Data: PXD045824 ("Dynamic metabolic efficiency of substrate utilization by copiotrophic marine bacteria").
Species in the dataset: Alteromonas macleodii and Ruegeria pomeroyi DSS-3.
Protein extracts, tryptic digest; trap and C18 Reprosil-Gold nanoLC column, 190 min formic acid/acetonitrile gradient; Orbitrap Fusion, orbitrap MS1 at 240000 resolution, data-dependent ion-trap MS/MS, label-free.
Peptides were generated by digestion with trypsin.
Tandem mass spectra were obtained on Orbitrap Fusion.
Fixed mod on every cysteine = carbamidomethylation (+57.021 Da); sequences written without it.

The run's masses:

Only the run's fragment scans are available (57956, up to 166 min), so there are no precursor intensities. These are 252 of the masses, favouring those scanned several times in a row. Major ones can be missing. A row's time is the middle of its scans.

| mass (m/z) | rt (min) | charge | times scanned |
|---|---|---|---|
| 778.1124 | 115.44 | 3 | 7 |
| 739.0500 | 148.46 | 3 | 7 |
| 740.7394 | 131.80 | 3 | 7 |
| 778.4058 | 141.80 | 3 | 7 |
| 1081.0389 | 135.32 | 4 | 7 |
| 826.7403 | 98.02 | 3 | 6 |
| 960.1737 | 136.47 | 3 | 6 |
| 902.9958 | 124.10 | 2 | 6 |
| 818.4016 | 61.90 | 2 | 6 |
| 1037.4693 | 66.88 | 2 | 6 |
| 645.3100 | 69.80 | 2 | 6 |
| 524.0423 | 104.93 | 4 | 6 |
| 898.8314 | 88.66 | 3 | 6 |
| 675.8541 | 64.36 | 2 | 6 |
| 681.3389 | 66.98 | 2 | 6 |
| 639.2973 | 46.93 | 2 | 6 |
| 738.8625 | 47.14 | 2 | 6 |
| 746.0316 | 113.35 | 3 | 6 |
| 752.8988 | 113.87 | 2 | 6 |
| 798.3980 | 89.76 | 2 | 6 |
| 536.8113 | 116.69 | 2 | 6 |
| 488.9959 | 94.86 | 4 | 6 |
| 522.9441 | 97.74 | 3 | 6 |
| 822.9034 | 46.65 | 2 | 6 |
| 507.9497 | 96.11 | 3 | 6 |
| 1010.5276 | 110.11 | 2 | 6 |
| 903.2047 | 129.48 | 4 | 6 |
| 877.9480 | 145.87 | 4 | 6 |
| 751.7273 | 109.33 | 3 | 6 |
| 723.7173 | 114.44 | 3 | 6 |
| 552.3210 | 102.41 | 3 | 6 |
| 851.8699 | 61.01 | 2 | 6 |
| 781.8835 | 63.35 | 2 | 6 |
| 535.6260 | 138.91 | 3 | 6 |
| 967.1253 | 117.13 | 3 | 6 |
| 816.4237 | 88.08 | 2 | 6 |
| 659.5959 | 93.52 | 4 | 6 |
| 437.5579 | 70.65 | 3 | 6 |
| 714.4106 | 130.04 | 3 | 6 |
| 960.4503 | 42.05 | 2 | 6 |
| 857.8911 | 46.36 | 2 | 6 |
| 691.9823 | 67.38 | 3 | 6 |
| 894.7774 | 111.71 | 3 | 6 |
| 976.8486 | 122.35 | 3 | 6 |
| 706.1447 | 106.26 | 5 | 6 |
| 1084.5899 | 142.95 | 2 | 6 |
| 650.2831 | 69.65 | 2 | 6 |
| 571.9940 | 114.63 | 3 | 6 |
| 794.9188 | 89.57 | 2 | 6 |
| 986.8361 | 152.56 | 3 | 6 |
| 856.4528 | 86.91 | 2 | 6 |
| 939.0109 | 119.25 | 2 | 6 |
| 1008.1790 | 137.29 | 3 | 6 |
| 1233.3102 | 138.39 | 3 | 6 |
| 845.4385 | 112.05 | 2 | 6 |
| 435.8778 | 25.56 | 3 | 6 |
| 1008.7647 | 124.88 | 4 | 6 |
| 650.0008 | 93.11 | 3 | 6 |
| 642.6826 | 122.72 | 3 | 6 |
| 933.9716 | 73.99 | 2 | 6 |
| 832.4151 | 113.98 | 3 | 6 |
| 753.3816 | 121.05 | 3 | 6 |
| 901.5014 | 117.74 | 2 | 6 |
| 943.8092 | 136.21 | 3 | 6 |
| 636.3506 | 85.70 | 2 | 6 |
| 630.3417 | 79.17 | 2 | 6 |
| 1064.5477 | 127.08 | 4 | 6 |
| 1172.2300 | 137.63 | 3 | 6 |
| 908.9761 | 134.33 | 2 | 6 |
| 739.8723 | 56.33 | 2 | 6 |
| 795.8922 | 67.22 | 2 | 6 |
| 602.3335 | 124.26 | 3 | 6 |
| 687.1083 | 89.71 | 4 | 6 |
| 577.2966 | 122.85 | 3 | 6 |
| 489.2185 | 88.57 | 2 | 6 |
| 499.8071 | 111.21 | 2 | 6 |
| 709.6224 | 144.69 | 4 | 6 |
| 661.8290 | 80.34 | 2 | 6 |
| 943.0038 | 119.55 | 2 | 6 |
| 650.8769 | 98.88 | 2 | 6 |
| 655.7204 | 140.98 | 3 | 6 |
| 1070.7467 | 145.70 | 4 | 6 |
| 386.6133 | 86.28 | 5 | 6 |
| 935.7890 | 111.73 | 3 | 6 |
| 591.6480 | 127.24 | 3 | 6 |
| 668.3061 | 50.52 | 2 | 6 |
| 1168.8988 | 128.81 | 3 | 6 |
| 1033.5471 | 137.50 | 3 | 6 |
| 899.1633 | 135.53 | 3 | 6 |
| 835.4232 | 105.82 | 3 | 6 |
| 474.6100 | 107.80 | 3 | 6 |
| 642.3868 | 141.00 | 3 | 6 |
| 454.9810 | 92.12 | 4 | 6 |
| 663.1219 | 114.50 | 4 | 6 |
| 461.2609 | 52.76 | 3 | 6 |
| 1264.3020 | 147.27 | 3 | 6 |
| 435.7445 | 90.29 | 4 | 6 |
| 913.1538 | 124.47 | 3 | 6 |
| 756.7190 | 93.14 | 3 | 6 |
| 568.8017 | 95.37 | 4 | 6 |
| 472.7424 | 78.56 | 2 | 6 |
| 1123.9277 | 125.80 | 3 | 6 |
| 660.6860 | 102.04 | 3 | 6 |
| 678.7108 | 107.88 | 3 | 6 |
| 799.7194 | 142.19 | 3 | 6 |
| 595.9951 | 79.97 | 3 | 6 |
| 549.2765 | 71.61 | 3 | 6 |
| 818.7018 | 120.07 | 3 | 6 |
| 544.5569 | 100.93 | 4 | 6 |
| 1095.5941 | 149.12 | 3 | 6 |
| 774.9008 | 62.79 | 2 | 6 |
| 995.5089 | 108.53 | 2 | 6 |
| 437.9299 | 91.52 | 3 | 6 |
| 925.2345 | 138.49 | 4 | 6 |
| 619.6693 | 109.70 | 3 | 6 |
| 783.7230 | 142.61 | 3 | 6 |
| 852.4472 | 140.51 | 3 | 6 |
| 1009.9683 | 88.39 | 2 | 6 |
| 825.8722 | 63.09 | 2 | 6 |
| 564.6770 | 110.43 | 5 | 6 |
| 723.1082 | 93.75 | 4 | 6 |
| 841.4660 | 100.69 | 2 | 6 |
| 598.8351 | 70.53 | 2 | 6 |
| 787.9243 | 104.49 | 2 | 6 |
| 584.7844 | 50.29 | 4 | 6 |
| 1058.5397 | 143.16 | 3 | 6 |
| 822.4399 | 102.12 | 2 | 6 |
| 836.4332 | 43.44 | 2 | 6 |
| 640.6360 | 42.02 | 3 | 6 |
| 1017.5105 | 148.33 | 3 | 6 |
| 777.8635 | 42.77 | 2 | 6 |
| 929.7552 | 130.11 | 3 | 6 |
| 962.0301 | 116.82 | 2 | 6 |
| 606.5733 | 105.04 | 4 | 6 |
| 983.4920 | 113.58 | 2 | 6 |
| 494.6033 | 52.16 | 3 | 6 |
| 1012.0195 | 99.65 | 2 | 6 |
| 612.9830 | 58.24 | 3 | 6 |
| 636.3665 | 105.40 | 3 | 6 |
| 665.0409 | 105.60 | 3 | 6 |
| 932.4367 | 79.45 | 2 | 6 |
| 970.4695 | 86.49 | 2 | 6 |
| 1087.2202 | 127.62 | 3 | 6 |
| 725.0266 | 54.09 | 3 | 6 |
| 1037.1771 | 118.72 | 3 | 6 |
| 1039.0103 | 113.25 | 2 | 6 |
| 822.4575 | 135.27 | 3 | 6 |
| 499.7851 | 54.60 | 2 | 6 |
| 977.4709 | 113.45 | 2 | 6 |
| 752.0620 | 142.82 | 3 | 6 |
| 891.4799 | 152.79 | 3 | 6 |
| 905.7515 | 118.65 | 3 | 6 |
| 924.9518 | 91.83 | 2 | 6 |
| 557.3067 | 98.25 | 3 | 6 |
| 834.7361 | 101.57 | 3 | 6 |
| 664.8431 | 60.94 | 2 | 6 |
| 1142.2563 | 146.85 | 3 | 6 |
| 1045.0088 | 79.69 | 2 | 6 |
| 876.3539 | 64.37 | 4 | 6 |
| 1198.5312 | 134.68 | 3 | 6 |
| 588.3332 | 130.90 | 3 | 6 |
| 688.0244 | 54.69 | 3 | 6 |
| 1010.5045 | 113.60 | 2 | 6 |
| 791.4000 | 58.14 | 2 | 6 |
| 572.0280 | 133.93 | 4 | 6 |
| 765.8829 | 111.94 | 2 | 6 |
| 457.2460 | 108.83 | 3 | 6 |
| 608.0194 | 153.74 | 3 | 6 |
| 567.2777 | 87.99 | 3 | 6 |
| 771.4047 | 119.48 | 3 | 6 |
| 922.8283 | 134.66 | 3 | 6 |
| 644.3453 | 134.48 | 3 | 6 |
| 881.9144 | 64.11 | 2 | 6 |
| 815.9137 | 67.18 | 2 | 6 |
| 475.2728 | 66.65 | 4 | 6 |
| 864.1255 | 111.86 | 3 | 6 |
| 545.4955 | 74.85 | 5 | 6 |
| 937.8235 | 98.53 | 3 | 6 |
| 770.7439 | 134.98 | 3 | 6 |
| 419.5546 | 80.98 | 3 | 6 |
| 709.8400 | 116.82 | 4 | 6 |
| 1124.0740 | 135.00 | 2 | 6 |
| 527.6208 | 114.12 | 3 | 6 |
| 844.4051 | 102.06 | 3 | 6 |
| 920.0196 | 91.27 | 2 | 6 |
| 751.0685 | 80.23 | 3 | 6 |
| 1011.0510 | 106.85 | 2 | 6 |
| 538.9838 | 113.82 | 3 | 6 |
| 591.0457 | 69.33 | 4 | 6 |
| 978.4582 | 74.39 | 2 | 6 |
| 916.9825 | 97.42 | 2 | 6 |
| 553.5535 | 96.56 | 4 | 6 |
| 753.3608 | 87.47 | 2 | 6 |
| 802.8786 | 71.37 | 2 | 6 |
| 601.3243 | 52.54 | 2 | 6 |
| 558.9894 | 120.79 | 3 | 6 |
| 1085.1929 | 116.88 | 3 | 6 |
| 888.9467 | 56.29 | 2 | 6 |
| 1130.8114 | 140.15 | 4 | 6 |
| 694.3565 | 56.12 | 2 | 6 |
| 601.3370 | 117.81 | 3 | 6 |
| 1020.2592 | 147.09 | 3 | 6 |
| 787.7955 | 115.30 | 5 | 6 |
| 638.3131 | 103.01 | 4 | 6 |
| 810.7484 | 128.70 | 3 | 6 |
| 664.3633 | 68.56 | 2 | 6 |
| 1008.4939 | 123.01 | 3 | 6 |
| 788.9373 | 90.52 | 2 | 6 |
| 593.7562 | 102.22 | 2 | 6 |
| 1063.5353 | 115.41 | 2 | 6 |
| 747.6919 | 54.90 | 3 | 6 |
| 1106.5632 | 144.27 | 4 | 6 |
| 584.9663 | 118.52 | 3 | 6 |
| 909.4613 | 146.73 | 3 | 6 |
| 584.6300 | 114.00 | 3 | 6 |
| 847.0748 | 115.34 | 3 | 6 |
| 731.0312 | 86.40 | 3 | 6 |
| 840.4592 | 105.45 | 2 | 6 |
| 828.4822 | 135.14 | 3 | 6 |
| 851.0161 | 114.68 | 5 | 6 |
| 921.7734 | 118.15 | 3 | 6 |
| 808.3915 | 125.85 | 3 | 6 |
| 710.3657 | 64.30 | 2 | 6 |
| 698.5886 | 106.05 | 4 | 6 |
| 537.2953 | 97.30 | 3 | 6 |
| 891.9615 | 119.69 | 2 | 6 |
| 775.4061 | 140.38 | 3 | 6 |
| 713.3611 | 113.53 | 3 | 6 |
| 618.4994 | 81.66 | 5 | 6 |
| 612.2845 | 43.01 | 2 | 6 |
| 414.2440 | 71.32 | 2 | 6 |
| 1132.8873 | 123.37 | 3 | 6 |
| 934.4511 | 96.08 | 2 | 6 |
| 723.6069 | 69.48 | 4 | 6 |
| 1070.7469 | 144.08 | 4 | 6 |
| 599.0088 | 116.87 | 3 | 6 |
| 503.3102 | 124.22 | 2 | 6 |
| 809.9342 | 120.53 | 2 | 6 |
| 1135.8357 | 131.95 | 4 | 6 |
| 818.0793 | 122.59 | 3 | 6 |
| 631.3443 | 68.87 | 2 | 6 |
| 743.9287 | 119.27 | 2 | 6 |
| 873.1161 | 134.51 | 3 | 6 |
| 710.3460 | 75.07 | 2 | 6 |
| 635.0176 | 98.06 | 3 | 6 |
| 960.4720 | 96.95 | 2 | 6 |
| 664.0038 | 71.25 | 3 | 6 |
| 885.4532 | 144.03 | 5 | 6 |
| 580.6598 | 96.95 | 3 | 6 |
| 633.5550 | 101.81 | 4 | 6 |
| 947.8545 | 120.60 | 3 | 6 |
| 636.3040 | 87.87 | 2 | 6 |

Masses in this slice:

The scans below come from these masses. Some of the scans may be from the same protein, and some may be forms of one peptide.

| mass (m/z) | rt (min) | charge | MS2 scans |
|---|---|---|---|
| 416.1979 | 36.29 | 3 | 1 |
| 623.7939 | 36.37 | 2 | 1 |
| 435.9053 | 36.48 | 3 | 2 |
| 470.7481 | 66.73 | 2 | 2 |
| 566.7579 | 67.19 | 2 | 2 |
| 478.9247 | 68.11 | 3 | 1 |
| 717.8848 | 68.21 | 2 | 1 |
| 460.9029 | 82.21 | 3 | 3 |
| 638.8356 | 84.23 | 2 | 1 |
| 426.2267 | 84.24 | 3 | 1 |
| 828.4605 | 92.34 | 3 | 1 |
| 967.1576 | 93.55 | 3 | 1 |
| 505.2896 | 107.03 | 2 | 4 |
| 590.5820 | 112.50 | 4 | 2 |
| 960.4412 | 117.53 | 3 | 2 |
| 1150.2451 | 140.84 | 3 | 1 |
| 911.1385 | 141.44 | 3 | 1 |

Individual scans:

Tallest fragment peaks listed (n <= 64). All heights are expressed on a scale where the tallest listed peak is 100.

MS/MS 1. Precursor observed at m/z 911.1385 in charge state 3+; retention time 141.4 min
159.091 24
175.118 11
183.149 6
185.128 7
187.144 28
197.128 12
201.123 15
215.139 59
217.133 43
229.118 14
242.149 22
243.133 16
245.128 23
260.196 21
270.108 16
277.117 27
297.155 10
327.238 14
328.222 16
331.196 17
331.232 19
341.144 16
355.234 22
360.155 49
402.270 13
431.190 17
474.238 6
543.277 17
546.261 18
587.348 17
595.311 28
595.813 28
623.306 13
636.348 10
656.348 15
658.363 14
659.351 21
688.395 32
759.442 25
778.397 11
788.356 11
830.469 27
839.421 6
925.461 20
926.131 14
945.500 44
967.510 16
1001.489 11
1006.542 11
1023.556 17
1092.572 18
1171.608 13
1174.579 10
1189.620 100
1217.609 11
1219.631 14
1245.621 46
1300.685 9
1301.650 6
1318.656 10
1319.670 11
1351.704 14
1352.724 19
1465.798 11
Marked peaks: none made
Peptide: unknown
Seems to contain ions of: TLIWNGPLGAFELEPFDAATNAAALK (3+), giving 215.139 b2, 260.196 y2, 328.222 b3, 331.232 y3, 402.270 y4, 587.348 y6, 688.395 y7, 830.469 y9, 945.500 y10, 1023.556 b10, 1092.572 y11, 1189.620 y12, 1318.656 y13

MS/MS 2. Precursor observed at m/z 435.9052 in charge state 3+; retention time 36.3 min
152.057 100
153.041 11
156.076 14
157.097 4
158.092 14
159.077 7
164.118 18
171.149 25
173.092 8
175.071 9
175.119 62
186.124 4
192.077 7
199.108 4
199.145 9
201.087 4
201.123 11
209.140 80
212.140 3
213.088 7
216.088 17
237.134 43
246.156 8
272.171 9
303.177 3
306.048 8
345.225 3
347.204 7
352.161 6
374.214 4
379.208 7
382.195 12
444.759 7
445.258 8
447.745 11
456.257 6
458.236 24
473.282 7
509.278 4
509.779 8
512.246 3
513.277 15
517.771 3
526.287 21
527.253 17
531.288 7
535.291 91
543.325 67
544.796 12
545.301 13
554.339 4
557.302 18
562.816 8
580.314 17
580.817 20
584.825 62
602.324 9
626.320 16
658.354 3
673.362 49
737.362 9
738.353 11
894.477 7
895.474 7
Marked peaks: 175.119 y1 +R, 246.156 y2 +A, 347.204 y3 +T, 543.325 y5 +PV, 658.354 y6 +D, 456.257 y8^2 +PR, 535.291 y10^2 +GT, 584.825 y11^2 +V, 237.134 b2 +HV, 382.195 b7^2, 158.092 y1-17, 894.477 y8-17, 447.745 y8-17^2, 526.287 y10-18^2, 209.140 a2, 157.097 int. VG, 159.077 int. GT, 173.092 int. TA, 199.108 int. TP, 201.123 int. VT, 213.088 int. DP, 895.474 y8-17 isotope
Peptide: HVGTPRDPVTAR
P(correct): 99%
Alternative assignments: -
From: Fatty acid desaturase family protein (SPO3449, Q5LMW3)

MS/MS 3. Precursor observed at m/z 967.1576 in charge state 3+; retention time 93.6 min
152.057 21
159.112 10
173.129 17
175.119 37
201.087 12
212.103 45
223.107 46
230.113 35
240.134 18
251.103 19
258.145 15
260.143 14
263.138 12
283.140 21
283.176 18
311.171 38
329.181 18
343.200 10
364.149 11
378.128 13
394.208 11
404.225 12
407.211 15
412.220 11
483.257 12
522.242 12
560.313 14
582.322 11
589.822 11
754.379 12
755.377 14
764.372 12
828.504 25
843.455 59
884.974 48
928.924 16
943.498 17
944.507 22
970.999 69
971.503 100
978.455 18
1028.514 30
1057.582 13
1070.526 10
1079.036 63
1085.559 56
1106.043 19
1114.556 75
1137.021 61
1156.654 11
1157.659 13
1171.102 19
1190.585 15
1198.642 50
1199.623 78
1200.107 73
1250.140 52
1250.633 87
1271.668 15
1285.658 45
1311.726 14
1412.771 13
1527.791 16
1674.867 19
Marked peaks: none made
Peptide: unidentified

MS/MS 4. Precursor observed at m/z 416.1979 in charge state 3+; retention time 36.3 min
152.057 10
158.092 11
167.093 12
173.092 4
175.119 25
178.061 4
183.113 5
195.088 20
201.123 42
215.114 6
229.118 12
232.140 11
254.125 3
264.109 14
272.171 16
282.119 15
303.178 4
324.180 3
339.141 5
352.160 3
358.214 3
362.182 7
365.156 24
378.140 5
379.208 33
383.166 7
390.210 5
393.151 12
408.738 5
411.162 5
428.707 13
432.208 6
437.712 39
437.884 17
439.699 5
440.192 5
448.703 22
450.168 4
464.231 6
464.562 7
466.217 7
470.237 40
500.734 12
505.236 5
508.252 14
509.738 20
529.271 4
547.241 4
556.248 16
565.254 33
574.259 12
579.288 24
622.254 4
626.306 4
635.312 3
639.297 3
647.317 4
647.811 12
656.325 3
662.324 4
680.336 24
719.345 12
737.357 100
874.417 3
Marked peaks: 175.119 y1 +R, 232.140 y2 +G, 379.208 y3 +F, 508.252 y4 +E, 579.288 y5 +A, 680.336 y6 +T, 737.357 y7 +G, 874.417 y8 +H, 437.712 y8^2, 509.738 y10^2 +SG, 574.259 y11^2 +E, 229.118 b2 +VE, 158.092 y1-17, 215.114 y2-17, 362.182 y3-17, 662.324 y6-18, 719.345 y7-18, 428.707 y8-18^2, 500.734 y10-18^2, 565.254 y11-18^2, 201.123 a2, 167.093 int. GH-28, 173.092 int. TA, 195.088 int. GH, 264.109 int. SGH-18, 282.119 int. SGH, 339.141 int. SGHG, 411.162 int. ESGH
Peptide: VESGHGTAEFGR
P(correct): 99%
Alternative assignments: -
From: GMP synthase [glutamine-hydrolyzing] (guaA, Q5LRL6)

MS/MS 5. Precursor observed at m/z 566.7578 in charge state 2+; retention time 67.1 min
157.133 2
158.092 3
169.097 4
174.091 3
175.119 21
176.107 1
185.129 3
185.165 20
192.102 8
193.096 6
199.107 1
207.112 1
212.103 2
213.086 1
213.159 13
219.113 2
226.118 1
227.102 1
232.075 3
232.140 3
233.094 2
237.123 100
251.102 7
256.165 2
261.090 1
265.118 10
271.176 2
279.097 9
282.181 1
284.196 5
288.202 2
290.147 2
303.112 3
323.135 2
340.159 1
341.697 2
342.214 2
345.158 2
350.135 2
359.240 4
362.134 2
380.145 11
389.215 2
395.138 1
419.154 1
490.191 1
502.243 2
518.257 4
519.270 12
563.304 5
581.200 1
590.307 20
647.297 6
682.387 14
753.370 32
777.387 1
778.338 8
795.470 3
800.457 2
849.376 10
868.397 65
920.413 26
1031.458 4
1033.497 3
Marked peaks: 175.119 y1 +R, 288.202 y2 +L, 359.240 y3 +A, 519.270 y4 +C, 590.307 y5 +A, 753.370 y6 +Y, 868.397 y7 +D, 1031.458 y8 +Y, 265.118 b2 +TY, 380.145 b3 +D, 158.092 y1-17, 271.176 y2-17, 342.214 y3-17, 502.243 y4-17, 362.134 b3-18, 237.123 a2, 157.133 int. AL-28, 185.129 int. AL, 232.075 int. AC, 251.102 int. YD-28, 279.097 int. YD, 303.112 int. ACA, 345.158 int. CAL, 350.135 int. DYA, 395.138 int. YAC
Peptide: TYDYACALR
P(correct): 99%
Alternative assignments: -
From: GMP synthase [glutamine-hydrolyzing] (guaA, Q5LRL6)

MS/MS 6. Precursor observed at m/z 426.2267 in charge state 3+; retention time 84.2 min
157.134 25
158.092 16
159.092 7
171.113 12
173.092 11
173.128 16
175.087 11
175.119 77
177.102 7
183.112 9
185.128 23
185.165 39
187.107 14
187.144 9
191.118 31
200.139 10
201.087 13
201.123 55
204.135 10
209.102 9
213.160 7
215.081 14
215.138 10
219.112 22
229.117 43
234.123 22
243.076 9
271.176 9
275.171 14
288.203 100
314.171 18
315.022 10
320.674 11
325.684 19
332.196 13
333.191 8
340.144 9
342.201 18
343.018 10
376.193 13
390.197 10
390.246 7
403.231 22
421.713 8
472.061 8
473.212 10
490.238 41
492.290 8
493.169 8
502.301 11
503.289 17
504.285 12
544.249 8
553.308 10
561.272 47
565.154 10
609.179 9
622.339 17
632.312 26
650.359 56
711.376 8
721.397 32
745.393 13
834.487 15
Marked peaks: 175.119 y1 +R, 376.193 y3 +NS, 490.238 y4 +N, 561.272 y5 +A, 632.312 y6 +A, 745.393 y7 +L, 219.112 b2 +AF, 332.196 b3 +L, 403.231 b4 +A, 158.092 y1-17, 473.212 y4-17, 544.249 y5-17, 191.118 a2, 314.171 int. LAE
Peptide: AFLAELAANNSR
P(correct): 99%
Alternative assignments: -
From: TIGR02453 family protein (SPO1259, Q5LU01)

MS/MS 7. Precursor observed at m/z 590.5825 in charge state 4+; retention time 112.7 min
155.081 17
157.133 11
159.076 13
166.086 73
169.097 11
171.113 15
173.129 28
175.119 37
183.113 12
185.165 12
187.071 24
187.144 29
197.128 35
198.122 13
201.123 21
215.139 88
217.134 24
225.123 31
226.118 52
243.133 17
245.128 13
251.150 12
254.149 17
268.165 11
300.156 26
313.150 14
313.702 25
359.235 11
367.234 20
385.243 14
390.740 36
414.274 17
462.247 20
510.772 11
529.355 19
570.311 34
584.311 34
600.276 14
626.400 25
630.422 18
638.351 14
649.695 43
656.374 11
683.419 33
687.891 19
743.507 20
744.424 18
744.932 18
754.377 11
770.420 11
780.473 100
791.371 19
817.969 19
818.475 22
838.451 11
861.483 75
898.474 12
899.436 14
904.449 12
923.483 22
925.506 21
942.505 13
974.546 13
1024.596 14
Marked peaks: 175.119 y1 +R, 359.235 y3 +AI, 626.400 y6 +PGL, 313.702 y6^2, 683.419 y7 +G, 780.473 y8 +P, 390.740 y8^2, 1024.596 y10 +PF, 687.891 y13^2 +GRH, 744.424 y14^2 +I, 817.969 y15^2 +F, 861.483 y16^2 +S, 925.506 y17^2 +Q, 649.695 y18^3 +P, 243.133 b2 +EL, 300.156 b3 +G, 638.351 b6 +LPQ, 225.123 b2-18, 215.139 a2, 155.081 int. PG, 171.113 int. LG, 198.122 int. PQ-28, 217.134 int. PF-28, 226.118 int. PQ, 245.128 int. PF, 268.165 int. GLP, 313.150 int. PQS, 744.932 y14^2 isotope, 818.475 y15^2 isotope
Peptide: ELGLPQSFIGRHPFPGPGLAIR
P(correct): 99%
Alternative assignments: -
From: GMP synthase [glutamine-hydrolyzing] (guaA, Q5LRL6)

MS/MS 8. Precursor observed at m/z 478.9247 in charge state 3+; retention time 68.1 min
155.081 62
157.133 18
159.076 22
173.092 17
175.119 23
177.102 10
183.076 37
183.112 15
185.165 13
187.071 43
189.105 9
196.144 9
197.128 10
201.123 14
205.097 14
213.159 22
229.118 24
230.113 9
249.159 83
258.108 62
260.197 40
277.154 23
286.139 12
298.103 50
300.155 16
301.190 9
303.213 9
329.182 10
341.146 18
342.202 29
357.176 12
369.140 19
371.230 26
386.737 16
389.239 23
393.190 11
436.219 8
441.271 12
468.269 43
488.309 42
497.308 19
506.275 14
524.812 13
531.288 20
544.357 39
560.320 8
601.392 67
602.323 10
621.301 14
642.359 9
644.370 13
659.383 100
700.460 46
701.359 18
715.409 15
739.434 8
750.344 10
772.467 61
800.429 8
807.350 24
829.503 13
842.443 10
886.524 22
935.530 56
Marked peaks: 303.213 y2 +RK, 544.357 y4 +QI, 659.383 y5 +D, 772.467 y6 +I, 386.737 y6^2, 935.530 y7 +Y, 468.269 y7^2, 524.812 y8^2 +I, 642.359 y5-17, 183.076 b2-18, 298.103 b3-18, 369.140 b4-18, 173.092 a2, 300.155 int. DAI
Peptide: EADAIYIDQIRK
P(correct): 99%
Alternative assignments: -
From: GMP synthase [glutamine-hydrolyzing] (guaA, Q5LRL6)
Another precursor seems to contribute: AGEVLVEIK (2+), giving 258.108 b3, 260.197 y2, 357.176 b4, 389.239 y3, 488.309 y4, 601.392 y5, 700.460 y6, 829.503 y7, 886.524 y8

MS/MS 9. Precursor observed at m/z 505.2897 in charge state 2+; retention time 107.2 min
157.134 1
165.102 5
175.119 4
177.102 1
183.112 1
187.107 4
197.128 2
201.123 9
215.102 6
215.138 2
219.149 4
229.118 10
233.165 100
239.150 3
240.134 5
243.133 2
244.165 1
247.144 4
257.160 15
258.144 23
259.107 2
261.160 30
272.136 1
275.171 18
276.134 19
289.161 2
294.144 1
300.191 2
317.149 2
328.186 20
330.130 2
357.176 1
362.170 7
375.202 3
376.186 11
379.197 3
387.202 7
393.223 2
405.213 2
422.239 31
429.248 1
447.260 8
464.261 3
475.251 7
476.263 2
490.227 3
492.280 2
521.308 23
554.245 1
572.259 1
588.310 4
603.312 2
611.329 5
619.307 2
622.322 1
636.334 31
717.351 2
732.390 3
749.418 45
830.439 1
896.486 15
Marked peaks: 275.171 y2 +QK, 422.239 y3 +F, 521.308 y4 +V, 636.334 y5 +D, 749.418 y6 +I, 896.486 y7 +F, 261.160 b2 +LF, 257.160 y2-18, 258.144 y2-17, 405.213 y3-17, 619.307 y5-17, 732.390 y6-17, 233.165 a2, 187.107 int. DV-28, 201.123 int. ID-28, 215.102 int. DV, 219.149 int. VF-28, 229.118 int. ID, 247.144 int. VF, 276.134 int. FQ, 328.186 int. IDV, 362.170 int. DVF, 375.202 int. VFQ, 376.186 int. FID, 475.251 int. FIDV, 490.227 int. DVFQ
Peptide: LFIDVFQK
P(correct): 99%
Alternative assignments: -
From: GMP synthase [glutamine-hydrolyzing] (guaA, Q5LRL6)

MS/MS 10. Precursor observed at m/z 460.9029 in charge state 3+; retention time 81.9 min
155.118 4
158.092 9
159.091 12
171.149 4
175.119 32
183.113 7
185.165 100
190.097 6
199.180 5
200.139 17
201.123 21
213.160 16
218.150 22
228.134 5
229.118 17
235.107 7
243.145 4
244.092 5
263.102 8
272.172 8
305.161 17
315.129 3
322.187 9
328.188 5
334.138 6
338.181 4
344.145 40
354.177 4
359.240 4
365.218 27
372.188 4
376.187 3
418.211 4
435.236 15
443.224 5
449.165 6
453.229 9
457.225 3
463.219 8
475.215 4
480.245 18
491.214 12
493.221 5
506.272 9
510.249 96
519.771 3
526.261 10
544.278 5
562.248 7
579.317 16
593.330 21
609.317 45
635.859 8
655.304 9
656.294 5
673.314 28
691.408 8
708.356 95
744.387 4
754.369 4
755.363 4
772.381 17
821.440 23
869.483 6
Marked peaks: 175.119 y1 +R, 322.187 y2 +F, 453.229 y3 +M, 510.249 y4 +G, 609.317 y5 +V, 305.161 y5^2, 243.145 b2 +KN, 372.188 b3 +E, 443.224 b4 +A, 544.278 b5 +T, 673.314 b6 +E, 772.381 b7 +V, 158.092 y1-17, 493.221 y4-17, 354.177 b3-18, 526.261 b5-18, 655.304 b6-18, 656.294 b6-17, 754.369 b7-18, 755.363 b7-17, 744.387 a7, 315.129 int. NEA, 328.188 int. EVV
Peptide: KNEATEVVGMFR
P(correct): 99%
Alternative assignments: -
From: GMP synthase [glutamine-hydrolyzing] (guaA, Q5LRL6)

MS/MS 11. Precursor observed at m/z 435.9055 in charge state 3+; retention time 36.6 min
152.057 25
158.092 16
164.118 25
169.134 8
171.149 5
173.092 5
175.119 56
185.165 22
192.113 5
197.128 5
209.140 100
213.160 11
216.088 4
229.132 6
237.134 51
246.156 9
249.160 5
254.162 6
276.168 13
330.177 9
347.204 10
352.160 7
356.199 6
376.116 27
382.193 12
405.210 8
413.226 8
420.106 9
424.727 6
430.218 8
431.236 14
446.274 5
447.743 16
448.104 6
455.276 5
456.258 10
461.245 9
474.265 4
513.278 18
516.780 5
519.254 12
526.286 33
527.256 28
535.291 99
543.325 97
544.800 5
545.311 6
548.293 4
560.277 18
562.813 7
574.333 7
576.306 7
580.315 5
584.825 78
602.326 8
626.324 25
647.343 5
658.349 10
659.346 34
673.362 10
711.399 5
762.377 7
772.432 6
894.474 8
The same precursor as scan 2 and at about the same time. The peaks in common include scan 2's y1, y2, y3, y5, y6, y8^2, y10^2 and y11^2.
Marked peaks: 175.119 y1 +R, 246.156 y2 +A, 347.204 y3 +T, 446.274 y4 +V, 543.325 y5 +P, 658.349 y6 +D, 456.258 y8^2 +PR, 535.291 y10^2 +GT, 584.825 y11^2 +V, 237.134 b2 +HV, 382.193 b7^2, 158.092 y1-17, 229.132 y2-17, 330.177 y3-17, 894.474 y8-17, 447.743 y8-17^2, 526.286 y10-18^2, 576.306 y11-17^2, 209.140 a2, 169.134 int. PV-28, 173.092 int. TA, 197.128 int. PV, 254.162 int. PR
Peptide: HVGTPRDPVTAR
P(correct): 99%
Alternative assignments: -
From: Fatty acid desaturase family protein (SPO3449, Q5LMW3)
Another precursor seems to contribute: VLVEGQAR (2+), giving 213.160 b2, 431.236 y4, 560.277 y5, 659.346 y6, 772.432 y7

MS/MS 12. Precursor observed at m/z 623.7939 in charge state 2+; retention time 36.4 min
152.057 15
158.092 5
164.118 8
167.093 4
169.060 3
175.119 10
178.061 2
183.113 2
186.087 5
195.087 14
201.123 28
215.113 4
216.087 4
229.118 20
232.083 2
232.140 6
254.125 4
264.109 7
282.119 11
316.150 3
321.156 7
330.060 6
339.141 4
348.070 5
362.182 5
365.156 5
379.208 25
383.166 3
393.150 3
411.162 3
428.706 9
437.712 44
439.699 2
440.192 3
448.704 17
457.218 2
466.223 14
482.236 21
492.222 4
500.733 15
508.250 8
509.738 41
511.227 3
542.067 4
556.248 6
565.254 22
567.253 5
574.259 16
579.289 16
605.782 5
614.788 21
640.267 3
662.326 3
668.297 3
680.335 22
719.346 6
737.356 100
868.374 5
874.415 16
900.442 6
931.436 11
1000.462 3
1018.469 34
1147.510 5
Same neutral mass as scan 4, in a different charge state and at about the same time. The peaks in common include that scan's y4, y5, y6, y7, y8, y8^2, y10^2 and y11^2.
Marked peaks: 175.119 y1 +R, 232.140 y2 +G, 379.208 y3 +F, 508.250 y4 +E, 579.289 y5 +A, 680.335 y6 +T, 737.356 y7 +G, 874.415 y8 +H, 437.712 y8^2, 931.436 y9 +G, 466.223 y9^2, 1018.469 y10 +S, 509.738 y10^2, 1147.510 y11 +E, 574.259 y11^2, 229.118 b2 +VE, 316.150 b3 +S, 567.253 b6 +GHG, 668.297 b7 +T, 868.374 b9 +AE, 158.092 y1-17, 215.113 y2-17, 362.182 y3-17, 662.326 y6-18, 719.346 y7-18, 428.706 y8-18^2, 457.218 y9-18^2, 1000.462 y10-18, 500.733 y10-18^2, 565.254 y11-18^2, 492.222 b5-18, 201.123 a2, 614.788 p-18^2, 167.093 int. GH-28, 195.087 int. GH, 264.109 int. SGH-18, 282.119 int. SGH, 339.141 int. SGHG, 411.162 int. ESGH
Peptide: VESGHGTAEFGR
P(correct): 99%
Alternative assignments: -
From: GMP synthase [glutamine-hydrolyzing] (guaA, Q5LRL6)

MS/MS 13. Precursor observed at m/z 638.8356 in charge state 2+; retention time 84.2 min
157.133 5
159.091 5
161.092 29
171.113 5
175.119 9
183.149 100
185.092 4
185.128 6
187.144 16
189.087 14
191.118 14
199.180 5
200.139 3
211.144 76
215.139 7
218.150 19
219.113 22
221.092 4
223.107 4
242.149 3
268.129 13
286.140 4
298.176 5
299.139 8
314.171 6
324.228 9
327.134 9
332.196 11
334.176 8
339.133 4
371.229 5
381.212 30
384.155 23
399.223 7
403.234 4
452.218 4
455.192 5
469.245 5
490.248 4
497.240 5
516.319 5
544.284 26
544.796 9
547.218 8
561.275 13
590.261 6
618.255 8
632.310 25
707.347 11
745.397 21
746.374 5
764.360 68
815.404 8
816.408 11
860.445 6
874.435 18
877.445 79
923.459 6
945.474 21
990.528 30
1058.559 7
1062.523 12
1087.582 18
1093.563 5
The same neutral mass as scan 6, at another charge and at about the same time. Recurring here: scan 6's b2, b3, b4, y1, y5, y6 and y7.
Marked peaks: 175.119 y1 +R, 561.275 y5, 632.310 y6 +A, 745.397 y7 +L, 874.435 y8 +E, 945.474 y9 +A, 1058.559 y10 +L, 219.113 b2 +AF, 332.196 b3 +L, 403.234 b4 +A, 191.118 a2
Peptide: AFLAELAANNSR
P(correct): 99%
Alternative assignments: -
From: TIGR02453 family protein (SPO1259, Q5LU01)
Another precursor seems to contribute: TSPLIGYYYAK (2+), giving 189.087 b2, 218.150 y2, 286.140 b3, 381.212 y3, 399.223 b4, 764.360 y6, 877.445 y7, 990.528 y8, 1087.582 y9

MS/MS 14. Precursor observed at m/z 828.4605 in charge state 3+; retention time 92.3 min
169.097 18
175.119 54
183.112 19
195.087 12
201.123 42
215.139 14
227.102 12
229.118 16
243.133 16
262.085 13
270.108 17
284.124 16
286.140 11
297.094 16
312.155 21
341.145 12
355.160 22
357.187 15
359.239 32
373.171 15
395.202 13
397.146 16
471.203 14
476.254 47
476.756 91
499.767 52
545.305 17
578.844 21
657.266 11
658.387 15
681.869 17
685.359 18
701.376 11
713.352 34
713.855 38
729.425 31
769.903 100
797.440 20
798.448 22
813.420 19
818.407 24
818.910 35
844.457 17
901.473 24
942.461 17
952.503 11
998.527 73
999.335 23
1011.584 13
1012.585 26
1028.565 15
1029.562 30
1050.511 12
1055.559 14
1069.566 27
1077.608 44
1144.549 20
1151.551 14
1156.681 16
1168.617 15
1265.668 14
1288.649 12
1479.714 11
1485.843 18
Marked peaks: 175.119 y1 +R, 359.239 y3 +LA, 545.305 y5 +AD, 658.387 y6 +L, 729.425 y7 +A, 844.457 y8 +D, 901.473 y9 +G, 998.527 y10 +P, 499.767 y10^2, 1069.566 y11 +A, 681.869 y14^2 +PPV, 1077.608 y21^2, 201.123 b2 +LS, 797.440 b7, 1485.843 b14, 183.112 b2-18, 312.155 b3-18, 270.108 int. PGD, 341.145 int. APGD
Peptide: LSEPELKRPAPPVAPGDALADLAR
P(correct): 99%
Alternative assignments: -
From: TIGR02453 family protein (SPO1259, Q5LU01)
Another precursor seems to contribute: DAPAGGGMPDMGGMGGM(ox)M (2+), giving 284.124 b3, 297.094 y2, 355.160 b4, 657.266 b8, 999.335 y10

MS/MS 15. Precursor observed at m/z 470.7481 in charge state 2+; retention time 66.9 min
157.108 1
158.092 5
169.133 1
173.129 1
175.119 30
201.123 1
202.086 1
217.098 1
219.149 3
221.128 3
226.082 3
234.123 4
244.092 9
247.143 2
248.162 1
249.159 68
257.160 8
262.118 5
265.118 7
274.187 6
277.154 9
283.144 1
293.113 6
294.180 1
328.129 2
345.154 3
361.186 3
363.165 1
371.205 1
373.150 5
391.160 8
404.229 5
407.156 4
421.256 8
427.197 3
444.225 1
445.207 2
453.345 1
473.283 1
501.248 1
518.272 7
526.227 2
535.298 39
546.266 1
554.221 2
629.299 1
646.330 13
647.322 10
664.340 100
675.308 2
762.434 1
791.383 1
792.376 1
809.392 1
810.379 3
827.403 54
Marked peaks: 175.119 y1 +R, 274.187 y2 +V, 421.256 y3 +F, 535.298 y4 +N, 664.340 y5 +E, 827.403 y6 +Y, 277.154 b2 +LY, 157.108 y1-18, 158.092 y1-17, 257.160 y2-17, 404.229 y3-17, 518.272 y4-17, 646.330 y5-18, 809.392 y6-18, 810.379 y6-17, 249.159 a2, 219.149 int. FV-28, 226.082 int. EN-18, 234.123 int. NF-28, 244.092 int. EN, 247.143 int. FV, 262.118 int. NF, 265.118 int. YE-28, 293.113 int. YE, 361.186 int. NFV, 373.150 int. ENF-18, 391.160 int. ENF, 407.156 int. YEN, 554.221 int. YENF
Peptide: LYENFVR
P(correct): 99%
Alternative assignments: -
From: GMP synthase [glutamine-hydrolyzing] (guaA, Q5LRL6)

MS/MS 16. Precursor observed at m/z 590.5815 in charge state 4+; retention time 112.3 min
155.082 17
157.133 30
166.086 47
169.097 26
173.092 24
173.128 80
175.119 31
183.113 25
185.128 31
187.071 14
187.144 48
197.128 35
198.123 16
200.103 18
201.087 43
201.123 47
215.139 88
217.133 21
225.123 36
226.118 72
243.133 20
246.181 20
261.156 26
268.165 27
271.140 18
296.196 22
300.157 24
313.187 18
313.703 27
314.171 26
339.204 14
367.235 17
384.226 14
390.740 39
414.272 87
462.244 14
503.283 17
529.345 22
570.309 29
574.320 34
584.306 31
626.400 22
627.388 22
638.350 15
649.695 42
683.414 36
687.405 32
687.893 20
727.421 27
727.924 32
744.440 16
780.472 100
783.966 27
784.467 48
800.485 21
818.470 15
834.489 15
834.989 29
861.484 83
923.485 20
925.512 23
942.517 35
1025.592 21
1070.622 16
Same precursor as scan 7 and at about the same time. Recurring here: that scan's y7, y8, y8^2, y13^2, y14^2, y16^2, y17^2 and y18^3.
Marked peaks: 175.119 y1 +R, 529.345 y5, 626.400 y6 +P, 313.703 y6^2, 683.414 y7 +G, 780.472 y8 +P, 390.740 y8^2, 687.893 y13^2, 744.440 y14^2 +I, 861.484 y16^2 +SF, 925.512 y17^2 +Q, 649.695 y18^3 +P, 243.133 b2 +EL, 300.157 b3 +G, 638.350 b6 +LPQ, 225.123 b2-18, 215.139 a2, 268.165 int. GLP, 339.204 int. LPQ
Peptide: ELGLPQSFIGRHPFPGPGLAIR
P(correct): 99%
Alternative assignments: -
From: GMP synthase [glutamine-hydrolyzing] (guaA, Q5LRL6)

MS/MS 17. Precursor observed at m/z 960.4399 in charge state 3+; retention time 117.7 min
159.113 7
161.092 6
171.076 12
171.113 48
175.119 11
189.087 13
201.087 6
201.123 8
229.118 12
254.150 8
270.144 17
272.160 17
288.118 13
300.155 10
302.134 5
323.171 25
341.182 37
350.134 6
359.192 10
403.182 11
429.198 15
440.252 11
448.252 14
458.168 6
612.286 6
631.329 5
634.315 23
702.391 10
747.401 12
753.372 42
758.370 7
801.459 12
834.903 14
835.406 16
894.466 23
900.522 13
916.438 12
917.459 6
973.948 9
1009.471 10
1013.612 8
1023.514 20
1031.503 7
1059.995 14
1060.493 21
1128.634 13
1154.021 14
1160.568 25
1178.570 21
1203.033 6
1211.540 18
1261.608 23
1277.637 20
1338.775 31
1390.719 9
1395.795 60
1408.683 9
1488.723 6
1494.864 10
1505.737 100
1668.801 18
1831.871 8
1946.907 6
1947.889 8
Marked peaks: 175.119 y1 +R, 448.252 y4 +TAT, 634.315 y6 +GE, 747.401 y7 +L, 894.466 y8 +F, 1023.514 y9 +E, 1160.568 y10 +H, 1261.608 y11 +T, 1408.683 y12 +F, 1505.737 y13 +P, 753.372 y13^2, 1668.801 y14 +Y, 834.903 y14^2, 1831.871 y15 +Y, 916.438 y15^2, 1946.907 y16 +D, 973.948 y16^2, 1009.471 y17^2 +A, 1059.995 y18^2 +T, 1154.021 y20^2 +GM, 171.113 b2 +AV, 272.160 b3 +T, 359.192 b4 +S, 1488.723 y13-17, 1203.033 y21-17^2, 254.150 b3-18, 341.182 b4-18, 440.252 b5-18, 161.092 int. TS-28, 171.076 int. TS-18, 189.087 int. TS, 201.123 int. VT, 288.118 int. TAD, 300.155 int. LGE, 302.134 int. SVD, 350.134 int. ADY, 403.182 int. TSVD, 835.406 y14^2 isotope, 1060.493 y18^2 isotope
Peptide: AVTSVDGMTADYYPFTHEFLGETATR
P(correct): 99%
Alternative assignments: -
From: GMP synthase [glutamine-hydrolyzing] (guaA, Q5LRL6)

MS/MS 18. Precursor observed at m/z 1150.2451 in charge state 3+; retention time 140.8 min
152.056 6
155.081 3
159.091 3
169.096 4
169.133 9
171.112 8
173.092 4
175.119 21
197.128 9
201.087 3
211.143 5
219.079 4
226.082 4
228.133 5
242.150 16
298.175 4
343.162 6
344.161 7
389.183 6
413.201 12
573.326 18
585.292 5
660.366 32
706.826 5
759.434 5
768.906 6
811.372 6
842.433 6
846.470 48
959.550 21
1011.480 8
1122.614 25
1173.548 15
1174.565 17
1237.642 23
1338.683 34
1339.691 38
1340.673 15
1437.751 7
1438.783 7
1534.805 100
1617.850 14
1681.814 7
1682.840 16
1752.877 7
Marked peaks: none made
Peptide: not identified

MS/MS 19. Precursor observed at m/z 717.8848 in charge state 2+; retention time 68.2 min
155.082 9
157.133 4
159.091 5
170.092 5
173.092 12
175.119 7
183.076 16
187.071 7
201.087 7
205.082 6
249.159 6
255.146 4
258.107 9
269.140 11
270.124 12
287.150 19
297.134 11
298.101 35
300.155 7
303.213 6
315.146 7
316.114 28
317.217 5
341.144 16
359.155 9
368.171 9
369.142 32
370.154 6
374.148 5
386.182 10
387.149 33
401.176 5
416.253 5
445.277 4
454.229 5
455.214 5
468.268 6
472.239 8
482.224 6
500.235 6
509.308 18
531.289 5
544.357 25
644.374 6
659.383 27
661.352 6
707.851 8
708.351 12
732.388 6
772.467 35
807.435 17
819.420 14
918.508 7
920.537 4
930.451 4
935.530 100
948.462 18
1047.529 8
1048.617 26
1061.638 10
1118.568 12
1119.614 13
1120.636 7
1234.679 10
Same neutral mass as scan 8, at another charge and at about the same time. Recurring here: that scan's y2, y4, y5, y6, y7 and y7^2.
Marked peaks: 303.213 y2 +RK, 544.357 y4 +QI, 659.383 y5 +D, 772.467 y6 +I, 935.530 y7 +Y, 468.268 y7^2, 1048.617 y8 +I, 1234.679 y10 +DA, 201.087 b2 +EA, 316.114 b3 +D, 387.149 b4 +A, 500.235 b5 +I, 918.508 y7-17, 183.076 b2-18, 298.101 b3-18, 369.142 b4-18, 482.224 b5-18, 173.092 a2, 359.155 a4, 472.239 a5, 187.071 int. AD, 258.107 int. ADA, 300.155 int. DAI
Peptide: EADAIYIDQIRK
P(correct): 99%
Alternative assignments: -
From: GMP synthase [glutamine-hydrolyzing] (guaA, Q5LRL6)
Another precursor seems to contribute: QWAVESASEQAVK (2+), giving 315.146 b2, 317.217 y3, 386.182 b3, 445.277 y4, 661.352 y6, 732.388 y7, 819.420 y8, 948.462 y9, 1047.529 y10, 1118.568 y11

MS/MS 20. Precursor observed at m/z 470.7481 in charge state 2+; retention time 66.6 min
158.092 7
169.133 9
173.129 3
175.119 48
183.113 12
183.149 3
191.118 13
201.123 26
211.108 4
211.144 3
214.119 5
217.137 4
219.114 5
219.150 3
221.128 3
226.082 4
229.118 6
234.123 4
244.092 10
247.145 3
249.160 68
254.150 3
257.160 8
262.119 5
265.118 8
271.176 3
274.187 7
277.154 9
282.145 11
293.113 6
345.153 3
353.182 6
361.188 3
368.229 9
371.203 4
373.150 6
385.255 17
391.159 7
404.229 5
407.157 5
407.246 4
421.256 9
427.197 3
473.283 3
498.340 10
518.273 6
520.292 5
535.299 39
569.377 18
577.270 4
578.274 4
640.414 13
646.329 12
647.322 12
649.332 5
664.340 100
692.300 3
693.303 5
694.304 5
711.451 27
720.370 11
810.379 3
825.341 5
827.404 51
Same precursor as scan 15 and at about the same time. The peaks in common include that scan's b2, y1, y2, y3, y4, y5 and y6.
Marked peaks: 175.119 y1 +R, 274.187 y2 +V, 421.256 y3 +F, 535.299 y4 +N, 664.340 y5 +E, 827.404 y6 +Y, 277.154 b2 +LY, 158.092 y1-17, 257.160 y2-17, 404.229 y3-17, 518.273 y4-17, 646.329 y5-18, 810.379 y6-17, 249.160 a2, 219.150 int. FV-28, 226.082 int. EN-18, 234.123 int. NF-28, 244.092 int. EN, 247.145 int. FV, 262.119 int. NF, 265.118 int. YE-28, 293.113 int. YE, 361.188 int. NFV, 373.150 int. ENF-18, 391.159 int. ENF, 407.157 int. YEN
Peptide: LYENFVR
P(correct): 99%
Alternative assignments: -
From: GMP synthase [glutamine-hydrolyzing] (guaA, Q5LRL6)

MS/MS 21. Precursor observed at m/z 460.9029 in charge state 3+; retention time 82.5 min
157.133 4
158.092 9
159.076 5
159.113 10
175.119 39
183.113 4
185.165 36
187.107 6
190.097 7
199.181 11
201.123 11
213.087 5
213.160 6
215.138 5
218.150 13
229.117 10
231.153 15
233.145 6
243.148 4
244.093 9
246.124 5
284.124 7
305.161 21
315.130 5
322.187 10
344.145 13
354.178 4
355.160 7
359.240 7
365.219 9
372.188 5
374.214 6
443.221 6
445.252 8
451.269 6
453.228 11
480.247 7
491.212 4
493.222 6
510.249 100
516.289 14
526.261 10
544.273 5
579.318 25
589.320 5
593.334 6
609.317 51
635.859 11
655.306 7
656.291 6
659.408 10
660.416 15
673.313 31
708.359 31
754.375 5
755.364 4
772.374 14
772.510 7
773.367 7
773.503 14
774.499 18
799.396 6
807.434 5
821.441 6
The same precursor as scan 10. The peaks in common include that scan's b5, b6, y1, y2, y3, y4, y5 and y5^2.
Marked peaks: 175.119 y1 +R, 322.187 y2 +F, 453.228 y3 +M, 510.249 y4 +G, 609.317 y5 +V, 305.161 y5^2, 243.148 b2 +KN, 372.188 b3 +E, 443.221 b4 +A, 544.273 b5 +T, 673.313 b6 +E, 158.092 y1-17, 493.222 y4-17, 354.178 b3-18, 355.160 b3-17, 526.261 b5-18, 655.306 b6-18, 656.291 b6-17, 754.375 b7-18, 755.364 b7-17, 201.123 int. EV-28, 229.117 int. EV, 244.093 int. NE, 315.130 int. NEA
Peptide: KNEATEVVGMFR
P(correct): 99%
Alternative assignments: -
From: GMP synthase [glutamine-hydrolyzing] (guaA, Q5LRL6)

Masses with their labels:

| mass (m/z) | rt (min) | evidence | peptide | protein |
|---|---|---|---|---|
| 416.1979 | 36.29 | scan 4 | VESGHGTAEFGR | guaA |
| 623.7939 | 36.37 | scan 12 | VESGHGTAEFGR | guaA |
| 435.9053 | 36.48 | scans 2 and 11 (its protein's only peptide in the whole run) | HVGTPRDPVTAR | Fatty acid desaturase family protein (Q5LMW3) (rests on one peptide) |
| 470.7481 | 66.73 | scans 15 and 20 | LYENFVR | guaA |
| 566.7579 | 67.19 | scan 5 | TYDYACALR | guaA |
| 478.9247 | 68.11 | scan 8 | EADAIYIDQIRK | guaA |
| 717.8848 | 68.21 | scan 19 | EADAIYIDQIRK | guaA |
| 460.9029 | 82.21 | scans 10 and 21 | KNEATEVVGMFR | guaA |
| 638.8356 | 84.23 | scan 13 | AFLAELAANNSR | TIGR02453 family protein (Q5LU01) |
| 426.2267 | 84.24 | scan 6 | AFLAELAANNSR | TIGR02453 family protein (Q5LU01) |
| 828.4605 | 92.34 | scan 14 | LSEPELKRPAPPVAPGDALADLAR | TIGR02453 family protein (Q5LU01) |
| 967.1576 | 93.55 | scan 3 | not assigned | - |
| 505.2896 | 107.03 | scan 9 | LFIDVFQK | guaA |
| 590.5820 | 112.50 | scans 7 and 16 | ELGLPQSFIGRHPFPGPGLAIR | guaA |
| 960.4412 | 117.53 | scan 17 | AVTSVDGMTADYYPFTHEFLGETATR | guaA |
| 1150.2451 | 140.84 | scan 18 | not assigned | - |
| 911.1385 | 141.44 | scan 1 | not assigned | - |

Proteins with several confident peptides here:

- Scans 4, 5, 7, 8, 9, 10, 12, 15, 16, 17, 19, 20 and 21: 8 peptides of GMP synthase [glutamine-hydrolyzing] (guaA, Q5LRL6). These scans cover residues 100-111, 188-194, 261-272, 308-315, 384-405, 420-431 and 459-493 of its 519 residues.
- Scans 6, 13 and 14: 2 peptides of TIGR02453 family protein (SPO1259, Q5LU01). These scans cover residues 14-25 and 145-168 of its 211 residues.